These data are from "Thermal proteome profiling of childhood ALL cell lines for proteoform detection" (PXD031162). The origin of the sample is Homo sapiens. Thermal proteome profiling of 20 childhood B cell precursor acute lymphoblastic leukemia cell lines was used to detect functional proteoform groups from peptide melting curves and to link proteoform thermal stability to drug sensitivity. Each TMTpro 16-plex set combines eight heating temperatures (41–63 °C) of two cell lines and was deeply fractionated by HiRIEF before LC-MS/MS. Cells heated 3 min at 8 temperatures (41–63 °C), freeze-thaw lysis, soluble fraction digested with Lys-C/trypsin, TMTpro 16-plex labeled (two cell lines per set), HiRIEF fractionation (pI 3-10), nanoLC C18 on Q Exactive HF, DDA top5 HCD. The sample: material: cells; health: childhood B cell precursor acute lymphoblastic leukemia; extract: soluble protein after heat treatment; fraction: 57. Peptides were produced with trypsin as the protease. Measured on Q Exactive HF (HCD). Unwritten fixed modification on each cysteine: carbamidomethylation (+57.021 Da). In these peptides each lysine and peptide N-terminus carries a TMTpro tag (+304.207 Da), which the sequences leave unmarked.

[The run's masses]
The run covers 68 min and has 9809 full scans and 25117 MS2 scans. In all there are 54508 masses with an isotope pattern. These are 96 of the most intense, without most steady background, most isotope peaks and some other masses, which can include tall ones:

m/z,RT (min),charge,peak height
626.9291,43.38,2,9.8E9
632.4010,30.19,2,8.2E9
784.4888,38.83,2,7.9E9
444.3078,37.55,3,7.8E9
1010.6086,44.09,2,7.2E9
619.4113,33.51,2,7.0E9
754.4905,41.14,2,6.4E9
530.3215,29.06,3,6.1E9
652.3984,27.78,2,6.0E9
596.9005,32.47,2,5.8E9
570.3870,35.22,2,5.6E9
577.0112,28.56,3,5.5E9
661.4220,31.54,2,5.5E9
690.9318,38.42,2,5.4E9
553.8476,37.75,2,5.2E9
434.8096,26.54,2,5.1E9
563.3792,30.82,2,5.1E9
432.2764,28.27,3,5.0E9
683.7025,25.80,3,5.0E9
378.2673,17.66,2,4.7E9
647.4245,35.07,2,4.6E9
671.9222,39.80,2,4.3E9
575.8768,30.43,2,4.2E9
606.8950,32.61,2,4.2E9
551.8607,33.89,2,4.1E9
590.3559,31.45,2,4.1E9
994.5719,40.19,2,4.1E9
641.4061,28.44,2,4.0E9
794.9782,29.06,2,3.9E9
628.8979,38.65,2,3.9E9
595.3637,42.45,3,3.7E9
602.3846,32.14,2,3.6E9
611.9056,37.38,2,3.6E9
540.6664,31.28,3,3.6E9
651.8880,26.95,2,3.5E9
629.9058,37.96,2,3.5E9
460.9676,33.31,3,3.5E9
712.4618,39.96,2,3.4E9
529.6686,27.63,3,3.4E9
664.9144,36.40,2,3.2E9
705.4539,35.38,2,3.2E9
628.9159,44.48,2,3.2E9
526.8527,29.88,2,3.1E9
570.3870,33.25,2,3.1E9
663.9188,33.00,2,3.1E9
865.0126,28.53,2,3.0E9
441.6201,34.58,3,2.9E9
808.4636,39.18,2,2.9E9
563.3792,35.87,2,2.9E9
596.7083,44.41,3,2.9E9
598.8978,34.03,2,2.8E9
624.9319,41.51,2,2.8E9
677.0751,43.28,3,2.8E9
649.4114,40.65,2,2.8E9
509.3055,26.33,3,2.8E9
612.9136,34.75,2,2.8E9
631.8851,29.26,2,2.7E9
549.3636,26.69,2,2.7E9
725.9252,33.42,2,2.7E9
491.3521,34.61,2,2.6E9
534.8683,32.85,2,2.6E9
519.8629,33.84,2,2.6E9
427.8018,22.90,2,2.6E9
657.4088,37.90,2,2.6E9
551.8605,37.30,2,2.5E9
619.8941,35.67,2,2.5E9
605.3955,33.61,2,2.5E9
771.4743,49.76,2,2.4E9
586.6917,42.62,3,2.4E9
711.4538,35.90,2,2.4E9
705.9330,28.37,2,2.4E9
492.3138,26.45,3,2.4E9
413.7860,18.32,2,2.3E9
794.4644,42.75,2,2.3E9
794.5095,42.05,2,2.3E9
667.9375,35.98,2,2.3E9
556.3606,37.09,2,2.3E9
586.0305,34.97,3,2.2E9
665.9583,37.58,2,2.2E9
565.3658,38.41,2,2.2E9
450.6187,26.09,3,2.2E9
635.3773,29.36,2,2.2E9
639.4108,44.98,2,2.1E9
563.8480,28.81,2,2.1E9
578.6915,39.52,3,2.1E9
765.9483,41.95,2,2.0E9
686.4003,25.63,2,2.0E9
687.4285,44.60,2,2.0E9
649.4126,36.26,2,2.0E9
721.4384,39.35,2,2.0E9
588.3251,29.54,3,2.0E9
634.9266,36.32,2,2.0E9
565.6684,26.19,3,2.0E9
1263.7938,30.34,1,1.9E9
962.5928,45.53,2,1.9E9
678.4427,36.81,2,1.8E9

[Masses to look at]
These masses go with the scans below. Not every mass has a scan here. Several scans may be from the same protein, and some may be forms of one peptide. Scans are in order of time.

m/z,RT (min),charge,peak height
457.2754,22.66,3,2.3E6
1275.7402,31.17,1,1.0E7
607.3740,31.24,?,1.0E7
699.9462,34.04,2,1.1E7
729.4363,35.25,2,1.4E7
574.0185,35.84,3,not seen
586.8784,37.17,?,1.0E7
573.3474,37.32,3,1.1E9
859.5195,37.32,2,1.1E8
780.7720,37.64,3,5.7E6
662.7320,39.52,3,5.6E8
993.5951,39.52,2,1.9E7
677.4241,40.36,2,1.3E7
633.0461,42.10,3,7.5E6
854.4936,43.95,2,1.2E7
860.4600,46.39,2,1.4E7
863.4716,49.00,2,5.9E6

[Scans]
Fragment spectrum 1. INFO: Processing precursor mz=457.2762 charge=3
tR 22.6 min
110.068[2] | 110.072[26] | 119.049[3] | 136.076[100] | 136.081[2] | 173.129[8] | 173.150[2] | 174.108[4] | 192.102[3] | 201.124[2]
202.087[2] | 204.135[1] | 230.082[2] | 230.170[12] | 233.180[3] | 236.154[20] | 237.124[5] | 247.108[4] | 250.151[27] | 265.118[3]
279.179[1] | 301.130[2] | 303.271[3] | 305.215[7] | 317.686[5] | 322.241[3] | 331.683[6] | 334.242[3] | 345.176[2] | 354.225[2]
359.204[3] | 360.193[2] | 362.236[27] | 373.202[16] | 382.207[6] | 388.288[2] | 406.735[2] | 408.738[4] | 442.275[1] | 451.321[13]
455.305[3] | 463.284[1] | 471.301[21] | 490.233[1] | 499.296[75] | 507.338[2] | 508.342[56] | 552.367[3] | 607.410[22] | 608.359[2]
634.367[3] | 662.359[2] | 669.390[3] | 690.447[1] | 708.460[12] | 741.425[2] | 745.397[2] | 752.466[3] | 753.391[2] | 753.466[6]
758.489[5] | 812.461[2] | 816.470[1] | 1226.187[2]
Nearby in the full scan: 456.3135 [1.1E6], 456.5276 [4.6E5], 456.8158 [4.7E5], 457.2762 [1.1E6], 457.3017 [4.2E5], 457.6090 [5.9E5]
Peaks accounted for: y1 451.32, y2 508.34, y3 607.41, y4 708.46, b1 362.24, b2 499.30, b2^2 250.15, b3 662.36, b3^2 331.68, b4^2 382.21, y4-18 690.45, b4-18 745.40, b4-18^2 373.20, a1 334.24, a2 471.30, a3 634.37, internal TV-28 173.13, internal TV 201.12, internal YT-28 237.12, internal YT-18 247.11, internal YT 265.12, internal HY 301.13, H immonium 110.07, Y immonium 136.08, intact tag 305.22
Shortlist:
- GHYTVGK: 98%
From: Tubulin alpha-8 chain (TUBA8, Q9NY65)

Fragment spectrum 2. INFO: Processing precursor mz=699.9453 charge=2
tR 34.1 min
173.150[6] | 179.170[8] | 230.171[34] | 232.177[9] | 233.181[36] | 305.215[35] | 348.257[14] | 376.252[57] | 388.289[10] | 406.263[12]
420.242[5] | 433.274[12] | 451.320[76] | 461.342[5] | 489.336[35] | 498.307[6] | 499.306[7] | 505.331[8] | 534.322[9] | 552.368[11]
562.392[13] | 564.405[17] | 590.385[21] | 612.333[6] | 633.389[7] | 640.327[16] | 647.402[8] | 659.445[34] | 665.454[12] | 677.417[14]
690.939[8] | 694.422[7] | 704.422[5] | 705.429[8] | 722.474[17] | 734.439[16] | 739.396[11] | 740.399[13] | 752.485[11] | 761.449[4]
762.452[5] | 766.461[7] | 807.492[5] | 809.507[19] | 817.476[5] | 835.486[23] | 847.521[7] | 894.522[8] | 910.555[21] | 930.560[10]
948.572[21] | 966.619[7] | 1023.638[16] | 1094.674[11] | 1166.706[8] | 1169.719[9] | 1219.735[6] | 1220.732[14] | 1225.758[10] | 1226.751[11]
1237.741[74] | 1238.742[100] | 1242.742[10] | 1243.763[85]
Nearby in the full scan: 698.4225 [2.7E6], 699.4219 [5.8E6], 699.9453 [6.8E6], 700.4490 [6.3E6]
Peaks accounted for: y1 451.32, y2 564.41, y3 665.45, y4 722.47, y5 809.51, y6 910.56, y7 1023.64, b1 376.25, b2 489.34, b3 590.39, b4 677.42, b5 734.44, b6 835.49, b7 948.57, b6-18 817.48, b7-18 930.56, a1 348.26, a2 461.34, a3 562.39, a6 807.49, precursor-18^2 690.94, intact tag 305.22
Shortlist:
- ALTSGTIK: 99%
From: Elongin-C (ELOC, Q15369)

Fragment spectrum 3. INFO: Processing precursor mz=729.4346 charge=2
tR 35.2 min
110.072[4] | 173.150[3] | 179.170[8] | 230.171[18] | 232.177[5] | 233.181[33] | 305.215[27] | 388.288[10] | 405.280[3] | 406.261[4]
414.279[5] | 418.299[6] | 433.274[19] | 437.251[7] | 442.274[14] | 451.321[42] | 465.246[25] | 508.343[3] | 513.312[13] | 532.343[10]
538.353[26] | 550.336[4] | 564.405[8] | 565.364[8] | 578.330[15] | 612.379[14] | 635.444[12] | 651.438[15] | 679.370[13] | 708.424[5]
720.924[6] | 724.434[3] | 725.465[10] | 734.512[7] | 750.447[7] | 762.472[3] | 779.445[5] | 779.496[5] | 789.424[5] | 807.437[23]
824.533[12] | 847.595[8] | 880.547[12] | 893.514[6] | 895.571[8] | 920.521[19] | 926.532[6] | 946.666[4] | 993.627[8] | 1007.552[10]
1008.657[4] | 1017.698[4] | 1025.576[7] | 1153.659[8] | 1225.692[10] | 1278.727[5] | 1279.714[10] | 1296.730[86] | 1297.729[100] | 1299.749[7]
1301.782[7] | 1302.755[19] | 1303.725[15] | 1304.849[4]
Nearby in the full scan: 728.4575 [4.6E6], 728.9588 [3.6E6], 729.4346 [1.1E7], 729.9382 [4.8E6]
Peaks accounted for: y1 451.32, y2 565.36, y3 708.42, y5 926.53, b1 433.27, b2 532.34, b4 750.45, b5 893.51, b6 1007.55, a1 405.28, precursor-17^2 720.92, intact tag 305.22
Shortlist:
- QVFAE(+14.02)NK: 90%
From: X-ray repair cross-complementing protein 5 (XRCC5, P13010)

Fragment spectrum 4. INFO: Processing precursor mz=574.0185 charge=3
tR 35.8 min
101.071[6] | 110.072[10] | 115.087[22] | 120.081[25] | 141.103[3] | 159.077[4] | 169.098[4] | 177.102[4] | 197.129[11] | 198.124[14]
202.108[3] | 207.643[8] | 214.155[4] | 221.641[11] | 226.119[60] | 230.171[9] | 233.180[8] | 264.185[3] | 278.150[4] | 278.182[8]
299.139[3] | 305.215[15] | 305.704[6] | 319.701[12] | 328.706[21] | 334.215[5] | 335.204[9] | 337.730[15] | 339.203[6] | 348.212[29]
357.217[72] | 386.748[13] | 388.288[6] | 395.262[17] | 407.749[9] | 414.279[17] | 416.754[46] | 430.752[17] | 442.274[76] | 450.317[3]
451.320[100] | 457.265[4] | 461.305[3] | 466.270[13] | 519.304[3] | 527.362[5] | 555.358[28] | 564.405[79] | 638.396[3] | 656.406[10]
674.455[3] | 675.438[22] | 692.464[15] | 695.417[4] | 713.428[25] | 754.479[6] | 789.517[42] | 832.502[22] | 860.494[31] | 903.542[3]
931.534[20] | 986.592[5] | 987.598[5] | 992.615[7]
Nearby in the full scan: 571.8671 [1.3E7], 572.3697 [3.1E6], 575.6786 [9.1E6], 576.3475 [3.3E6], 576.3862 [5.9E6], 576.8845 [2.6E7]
Peaks accounted for: y1 451.32, y2 564.41, y3 692.46, y4 789.52, y4^2 395.26, b1 442.27, b1^2 221.64, b2 555.36, b2^2 278.18, b3 656.41, b3^2 328.71, b4 713.43, b4^2 357.22, b5 860.49, b5^2 430.75, b6 931.53, b6^2 466.27, y3-18 674.46, y3-17 675.44, y4-17^2 386.75, b3-18 638.40, b3-18^2 319.70, b4-18 695.42, b4-18^2 348.21, b6-18^2 457.27, a1 414.28, a2 527.36, a5 832.50, a6 903.54, internal AP-28 141.10, internal TG 159.08, internal AP 169.10, internal PQ-28 198.12, internal PQ 226.12, internal PQI 339.20, Q immonium 101.07, H immonium 110.07, F immonium 120.08, intact tag 305.22
Shortlist:
- HLTGFAPQIK: 99%
From: Dynamin-binding protein (DNMBP, Q6XZF7)

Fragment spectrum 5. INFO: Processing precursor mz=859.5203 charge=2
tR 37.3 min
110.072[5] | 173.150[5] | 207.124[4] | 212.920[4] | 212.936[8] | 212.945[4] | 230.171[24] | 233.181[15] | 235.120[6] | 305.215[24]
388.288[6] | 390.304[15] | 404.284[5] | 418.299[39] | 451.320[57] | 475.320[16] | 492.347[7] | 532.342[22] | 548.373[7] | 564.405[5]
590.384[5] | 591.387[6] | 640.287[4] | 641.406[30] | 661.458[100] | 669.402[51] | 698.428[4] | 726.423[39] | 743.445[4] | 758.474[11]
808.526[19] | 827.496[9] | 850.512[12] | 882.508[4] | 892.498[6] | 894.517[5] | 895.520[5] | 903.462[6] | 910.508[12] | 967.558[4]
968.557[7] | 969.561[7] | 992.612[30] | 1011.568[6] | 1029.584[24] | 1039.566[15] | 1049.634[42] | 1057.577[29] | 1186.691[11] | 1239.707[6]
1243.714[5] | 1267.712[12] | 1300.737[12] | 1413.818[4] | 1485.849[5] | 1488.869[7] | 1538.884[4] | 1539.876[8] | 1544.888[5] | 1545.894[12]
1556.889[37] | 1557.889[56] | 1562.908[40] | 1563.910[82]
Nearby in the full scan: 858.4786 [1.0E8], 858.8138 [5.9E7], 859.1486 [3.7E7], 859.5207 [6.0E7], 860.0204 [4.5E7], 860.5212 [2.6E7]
Peaks accounted for: y1 451.32, y2 564.41, y3 661.46, y4 808.53, y6 992.61, y7 1049.63, y8 1186.69, y9 1243.71, y10 1300.74, b1 418.30, b2 475.32, b3 532.34, b4 669.40, b5 726.42, b7 910.51, b8 1057.58, b10 1267.71, b7-18 892.50, b8-18 1039.57, a1 390.30, a4 641.41, a5 698.43, a7 882.51, a8 1029.58, precursor-18^2 850.51, H immonium 110.07, intact tag 305.22
Shortlist:
- LGGHGPSFPLK: 99%
From: X-ray repair cross-complementing protein 5 (XRCC5, P13010)

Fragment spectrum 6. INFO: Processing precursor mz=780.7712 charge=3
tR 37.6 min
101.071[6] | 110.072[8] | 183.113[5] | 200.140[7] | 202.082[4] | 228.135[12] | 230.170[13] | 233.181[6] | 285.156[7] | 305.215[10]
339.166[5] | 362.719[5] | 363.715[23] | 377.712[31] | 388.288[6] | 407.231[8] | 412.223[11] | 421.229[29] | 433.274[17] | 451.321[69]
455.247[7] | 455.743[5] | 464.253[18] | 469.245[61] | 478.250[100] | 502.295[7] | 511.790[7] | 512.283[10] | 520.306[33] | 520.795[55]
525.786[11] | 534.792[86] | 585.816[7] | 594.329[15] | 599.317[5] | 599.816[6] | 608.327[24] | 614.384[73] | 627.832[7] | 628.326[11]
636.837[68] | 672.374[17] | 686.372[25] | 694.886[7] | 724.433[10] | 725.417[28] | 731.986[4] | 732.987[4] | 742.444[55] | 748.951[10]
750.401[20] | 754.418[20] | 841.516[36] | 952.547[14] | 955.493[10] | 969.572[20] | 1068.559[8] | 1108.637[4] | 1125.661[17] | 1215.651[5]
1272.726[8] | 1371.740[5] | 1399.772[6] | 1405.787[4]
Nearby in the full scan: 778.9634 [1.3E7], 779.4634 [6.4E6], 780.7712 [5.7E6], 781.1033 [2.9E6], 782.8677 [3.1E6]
Peaks accounted for: y1 451.32, y2 614.38, y3 742.44, y4 841.52, y5 969.57, y7 1125.66, y8 1272.73, b1 433.27, b2 520.31, b4 754.42, b4^2 377.71, b5^2 421.23, b6 955.49, b6^2 478.25, b7^2 534.79, b8 1215.65, b8^2 608.33, b9^2 636.84, b10 1371.74, b10^2 686.37, b11^2 750.40, y3-18 724.43, y3-17 725.42, y5-17 952.55, y7-17 1108.64, b2-18 502.30, b5-18^2 412.22, b6-18^2 469.25, b7-18^2 525.79, b8-18^2 599.32, b8-17^2 599.82, b9-18^2 627.83, b9-17^2 628.33, internal NL-28 200.14, internal SN 202.08, internal NL 228.14, internal GVQ 285.16, Q immonium 101.07, H immonium 110.07, intact tag 305.22
Shortlist:
- QSPHSNLFGVQVQYK: 99%
From: Origin recognition complex subunit 4 (ORC4, O43929)

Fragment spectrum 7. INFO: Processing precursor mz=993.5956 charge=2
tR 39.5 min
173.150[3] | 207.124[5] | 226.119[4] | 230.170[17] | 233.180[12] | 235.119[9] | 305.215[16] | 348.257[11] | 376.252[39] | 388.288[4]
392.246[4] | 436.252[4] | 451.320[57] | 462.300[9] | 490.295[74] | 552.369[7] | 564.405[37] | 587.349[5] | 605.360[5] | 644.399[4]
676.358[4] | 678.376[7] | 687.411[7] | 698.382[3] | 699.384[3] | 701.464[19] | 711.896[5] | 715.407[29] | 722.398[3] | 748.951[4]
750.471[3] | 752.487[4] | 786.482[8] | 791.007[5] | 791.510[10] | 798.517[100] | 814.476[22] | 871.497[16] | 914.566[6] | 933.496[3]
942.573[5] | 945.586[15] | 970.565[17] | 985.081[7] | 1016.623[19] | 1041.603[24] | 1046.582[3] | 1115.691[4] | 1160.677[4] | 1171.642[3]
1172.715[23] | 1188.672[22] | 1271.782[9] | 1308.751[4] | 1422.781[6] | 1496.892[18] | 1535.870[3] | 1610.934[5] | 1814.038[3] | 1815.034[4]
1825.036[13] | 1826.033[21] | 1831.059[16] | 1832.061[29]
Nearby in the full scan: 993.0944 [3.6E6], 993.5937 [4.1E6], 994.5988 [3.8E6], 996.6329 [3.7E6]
Peaks accounted for: y1 451.32, y2 564.41, y3 701.46, y4 798.52, y5 945.59, y6 1016.62, y7 1115.69, y8 1172.72, y9 1271.78, y11 1496.89, y11^2 748.95, y12 1610.93, b1 376.25, b2 490.30, b3 587.35, b4 715.41, b5 814.48, b6 871.50, b7 970.57, b8 1041.60, b9 1188.67, b11 1422.78, b11^2 711.90, b12 1535.87, b4-17 698.38, b9-17 1171.64, a1 348.26, a2 462.30, a4 687.41, a5 786.48, a7 942.57, a9 1160.68, precursor-17^2 985.08, internal PH-28 207.12, internal PQ 226.12, internal PH 235.12, intact tag 305.22
Shortlist:
- ANPQVGVAFPHIK: 99%
From: X-ray repair cross-complementing protein 5 (XRCC5, P13010)

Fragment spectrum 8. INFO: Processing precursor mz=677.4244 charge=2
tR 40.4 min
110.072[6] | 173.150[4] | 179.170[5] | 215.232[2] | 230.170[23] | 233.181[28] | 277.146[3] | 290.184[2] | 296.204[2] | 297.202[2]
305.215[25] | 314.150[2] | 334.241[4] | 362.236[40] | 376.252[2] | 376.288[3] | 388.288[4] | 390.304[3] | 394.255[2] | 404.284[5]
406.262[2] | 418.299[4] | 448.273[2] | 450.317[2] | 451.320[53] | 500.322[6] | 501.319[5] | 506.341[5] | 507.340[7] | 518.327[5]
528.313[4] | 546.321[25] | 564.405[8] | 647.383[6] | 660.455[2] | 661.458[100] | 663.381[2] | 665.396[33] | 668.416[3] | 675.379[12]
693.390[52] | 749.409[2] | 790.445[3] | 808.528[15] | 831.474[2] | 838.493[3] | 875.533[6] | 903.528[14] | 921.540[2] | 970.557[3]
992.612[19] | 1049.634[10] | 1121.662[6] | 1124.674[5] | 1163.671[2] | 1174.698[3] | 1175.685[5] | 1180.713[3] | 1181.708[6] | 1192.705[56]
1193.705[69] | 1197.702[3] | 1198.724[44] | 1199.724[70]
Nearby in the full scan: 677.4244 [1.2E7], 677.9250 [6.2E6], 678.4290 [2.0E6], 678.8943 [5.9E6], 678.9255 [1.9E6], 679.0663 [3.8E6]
Compared with scan 5, this peptide measures about 364.19 Da lighter. Recurring here: scan 5's y1, y2, y3, y4 and y6. Moved by the same mass: that scan's b5 to 362.24 (b1 here), b7 to 546.32 (b3 here), b8 to 693.39 (b4 here), b10 to 903.53 (b6 here).
Peaks accounted for: y1 451.32, y2 564.41, y3 661.46, y4 808.53, y6 992.61, b1 362.24, b3 546.32, b4 693.39, b5 790.45, b6 903.53, b3-18 528.31, b4-18 675.38, a1 334.24, a3 518.33, a4 665.40, a6 875.53, precursor-18^2 668.42, intact tag 305.22
Shortlist:
- GPSFPLK: 98%
From: X-ray repair cross-complementing protein 5 (XRCC5, P13010)

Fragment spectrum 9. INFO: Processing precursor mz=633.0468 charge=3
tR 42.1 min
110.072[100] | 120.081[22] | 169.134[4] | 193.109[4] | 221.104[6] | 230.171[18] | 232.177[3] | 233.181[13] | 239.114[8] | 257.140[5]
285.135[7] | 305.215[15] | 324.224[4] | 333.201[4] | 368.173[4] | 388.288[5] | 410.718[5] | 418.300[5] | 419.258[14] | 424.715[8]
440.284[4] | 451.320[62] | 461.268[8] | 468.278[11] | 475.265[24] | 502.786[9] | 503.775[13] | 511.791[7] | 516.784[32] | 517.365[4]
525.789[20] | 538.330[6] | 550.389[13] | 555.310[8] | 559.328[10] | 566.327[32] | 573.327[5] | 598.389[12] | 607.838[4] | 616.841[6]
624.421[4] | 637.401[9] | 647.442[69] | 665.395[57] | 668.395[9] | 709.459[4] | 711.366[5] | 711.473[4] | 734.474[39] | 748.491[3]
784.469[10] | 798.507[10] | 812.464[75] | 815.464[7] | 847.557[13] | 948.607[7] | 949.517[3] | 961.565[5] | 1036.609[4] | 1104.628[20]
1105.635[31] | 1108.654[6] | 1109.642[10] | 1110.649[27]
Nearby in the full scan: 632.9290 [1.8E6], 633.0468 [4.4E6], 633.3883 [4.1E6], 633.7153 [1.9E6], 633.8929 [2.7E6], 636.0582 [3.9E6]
Peaks accounted for: y1 451.32, y2 550.39, y3 647.44, y3^2 324.22, y4 734.47, y5 847.56, y6 948.61, b1 419.26, b2 566.33, b3 665.40, b4 812.46, b5 949.52, b5^2 475.27, b6^2 525.79, b6-18^2 516.78, b7-18^2 573.33, b8-18^2 616.84, a2 538.33, a3 637.40, a4 784.47, internal HT-18 221.10, internal HT 239.11, internal FH-28 257.14, internal FH 285.14, H immonium 110.07, F immonium 120.08, intact tag 305.22
Shortlist:
- NFVFHTLSPVK: 99%
From: Claspin (CLSPN, Q9HAW4)

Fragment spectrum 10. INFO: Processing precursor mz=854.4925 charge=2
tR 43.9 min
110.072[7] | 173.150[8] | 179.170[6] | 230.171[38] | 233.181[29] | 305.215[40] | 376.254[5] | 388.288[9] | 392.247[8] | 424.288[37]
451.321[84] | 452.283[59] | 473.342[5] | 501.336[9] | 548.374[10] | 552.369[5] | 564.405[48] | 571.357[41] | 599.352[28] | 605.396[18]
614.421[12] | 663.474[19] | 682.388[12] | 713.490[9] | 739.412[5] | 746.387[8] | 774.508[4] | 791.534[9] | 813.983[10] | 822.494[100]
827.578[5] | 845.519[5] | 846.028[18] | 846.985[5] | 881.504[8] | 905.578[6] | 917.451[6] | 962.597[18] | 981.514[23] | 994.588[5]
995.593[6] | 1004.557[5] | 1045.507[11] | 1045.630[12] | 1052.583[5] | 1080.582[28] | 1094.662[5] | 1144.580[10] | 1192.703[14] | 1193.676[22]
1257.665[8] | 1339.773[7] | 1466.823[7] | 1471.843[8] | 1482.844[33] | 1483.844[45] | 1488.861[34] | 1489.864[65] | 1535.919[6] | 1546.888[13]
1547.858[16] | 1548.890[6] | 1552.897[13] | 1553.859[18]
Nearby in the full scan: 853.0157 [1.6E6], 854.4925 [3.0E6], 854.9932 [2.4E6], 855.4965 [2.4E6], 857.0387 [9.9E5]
Peaks accounted for: y1 451.32, y2 564.41, y3 663.47, y4 791.53, y5 905.58, y6 962.60, b1 452.28, b2 599.35, b3 746.39, b5 917.45, b6 1045.51, b7 1144.58, b8 1257.67, y4-17 774.51, y7-64 1045.63, y8-64 1192.70, b3-64 682.39, b4-64 739.41, b6-64 981.51, b7-64 1080.58, a1 424.29, a2 571.36, precursor-64^2 822.49, intact tag 305.22
Shortlist:
- FFM(+15.99)GNQVLK: 99%
From: X-ray repair cross-complementing protein 5 (XRCC5, P13010)

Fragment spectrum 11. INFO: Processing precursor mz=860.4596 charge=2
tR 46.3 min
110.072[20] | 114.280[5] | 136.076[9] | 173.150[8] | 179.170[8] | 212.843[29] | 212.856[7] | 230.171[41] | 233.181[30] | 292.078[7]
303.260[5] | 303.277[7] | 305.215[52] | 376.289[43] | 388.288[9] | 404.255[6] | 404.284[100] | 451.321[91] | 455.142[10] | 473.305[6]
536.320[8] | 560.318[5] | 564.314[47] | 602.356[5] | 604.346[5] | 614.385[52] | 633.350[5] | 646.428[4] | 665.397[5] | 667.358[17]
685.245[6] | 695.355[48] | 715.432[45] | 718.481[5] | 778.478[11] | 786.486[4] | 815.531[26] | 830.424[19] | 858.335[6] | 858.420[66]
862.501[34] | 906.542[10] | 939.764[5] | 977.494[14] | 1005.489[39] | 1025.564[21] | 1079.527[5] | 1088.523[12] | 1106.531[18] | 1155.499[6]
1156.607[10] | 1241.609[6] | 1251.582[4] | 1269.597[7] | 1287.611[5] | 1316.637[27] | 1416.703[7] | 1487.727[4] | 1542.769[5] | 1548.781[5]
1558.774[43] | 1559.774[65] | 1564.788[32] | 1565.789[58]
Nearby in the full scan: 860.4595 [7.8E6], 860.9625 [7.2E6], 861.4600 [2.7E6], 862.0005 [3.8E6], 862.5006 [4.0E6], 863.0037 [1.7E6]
Peaks accounted for: y1 451.32, y2 614.39, y3 715.43, y4 862.50, y5 1025.56, y6 1156.61, y7 1316.64, b1 404.28, b2 564.31, b3 695.36, b4 858.42, b5 1005.49, b6 1106.53, b7 1269.60, b6-18 1088.52, b7-18 1251.58, a1 376.29, a2 536.32, a3 667.36, a4 830.42, a5 977.49, a7 1241.61, internal CM 292.08, internal CMY 455.14, Y immonium 136.08, intact tag 305.22
Shortlist:
- VCMYFTYK: 99%
From: Elongin-C (ELOC, Q15369)
Looks chimeric with: FNVIQPGPIK [z=2] - b3 665.40, y4 718.48, b4 778.48, y5 815.53, b5 906.54

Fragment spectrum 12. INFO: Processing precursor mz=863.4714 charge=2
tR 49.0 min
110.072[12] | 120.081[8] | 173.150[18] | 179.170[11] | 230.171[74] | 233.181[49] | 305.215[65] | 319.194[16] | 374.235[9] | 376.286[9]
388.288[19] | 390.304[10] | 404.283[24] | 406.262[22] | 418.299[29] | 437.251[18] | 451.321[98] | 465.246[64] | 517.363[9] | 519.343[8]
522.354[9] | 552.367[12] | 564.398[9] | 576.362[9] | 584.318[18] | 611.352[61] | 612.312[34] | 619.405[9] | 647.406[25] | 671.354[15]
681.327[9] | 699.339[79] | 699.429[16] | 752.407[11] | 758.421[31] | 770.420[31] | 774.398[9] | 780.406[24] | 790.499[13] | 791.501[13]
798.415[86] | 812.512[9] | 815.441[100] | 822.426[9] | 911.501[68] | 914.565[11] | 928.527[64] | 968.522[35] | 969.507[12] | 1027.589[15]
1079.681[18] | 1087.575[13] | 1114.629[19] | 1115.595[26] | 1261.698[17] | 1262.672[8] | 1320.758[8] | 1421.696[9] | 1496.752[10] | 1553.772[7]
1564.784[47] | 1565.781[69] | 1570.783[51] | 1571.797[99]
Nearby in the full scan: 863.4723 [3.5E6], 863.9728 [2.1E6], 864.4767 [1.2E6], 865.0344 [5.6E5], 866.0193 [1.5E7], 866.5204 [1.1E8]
Peaks accounted for: y1 451.32, y2 611.35, y3 758.42, y4 815.44, y5 928.53, y6 1027.59, y7 1114.63, y8 1261.70, b1 465.25, b2 612.31, b4 798.42, b5 911.50, b6 968.52, b7 1115.60, b4-18 780.41, a1 437.25, a2 584.32, a3 671.35, a4 770.42, F immonium 120.08, intact tag 305.22
Shortlist:
- CFSVLGFCK: 99%
From: X-ray repair cross-complementing protein 5 (XRCC5, P13010)

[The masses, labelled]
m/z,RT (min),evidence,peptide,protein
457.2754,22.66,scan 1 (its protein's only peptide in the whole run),GHYTVGK,TUBA8 (rests on one peptide)
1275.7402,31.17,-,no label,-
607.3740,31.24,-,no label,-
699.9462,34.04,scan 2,ALTSGTIK,ELOC
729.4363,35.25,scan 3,QVFAE(+14.02)NK,XRCC5
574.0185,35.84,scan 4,HLTGFAPQIK,DNMBP
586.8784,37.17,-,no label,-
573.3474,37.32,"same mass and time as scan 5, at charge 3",LGGHGPSFPLK,XRCC5
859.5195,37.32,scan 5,LGGHGPSFPLK,XRCC5
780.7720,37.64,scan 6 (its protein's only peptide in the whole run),QSPHSNLFGVQVQYK,ORC4 (rests on one peptide)
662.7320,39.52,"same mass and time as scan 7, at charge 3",ANPQVGVAFPHIK,XRCC5
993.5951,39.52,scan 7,ANPQVGVAFPHIK,XRCC5
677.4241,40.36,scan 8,GPSFPLK,XRCC5
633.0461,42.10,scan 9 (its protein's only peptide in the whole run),NFVFHTLSPVK,CLSPN (rests on one peptide)
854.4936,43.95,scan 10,FFM(+15.99)GNQVLK,XRCC5
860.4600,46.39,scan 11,VCMYFTYK,ELOC
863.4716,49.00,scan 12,CFSVLGFCK,XRCC5

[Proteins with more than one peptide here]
- Scans 2 and 11: 2 peptides of Elongin-C (ELOC, Q15369). These scans cover residues 36-43 and 73-80 of its 112 residues.
- Scans 3, 5, 7, 8, 10 and 12: 6 peptides of X-ray repair cross-complementing protein 5 (XRCC5, P13010). These scans cover residues 45-51, 185-195, 339-347, 355-363 and 401-413 of its 732 residues.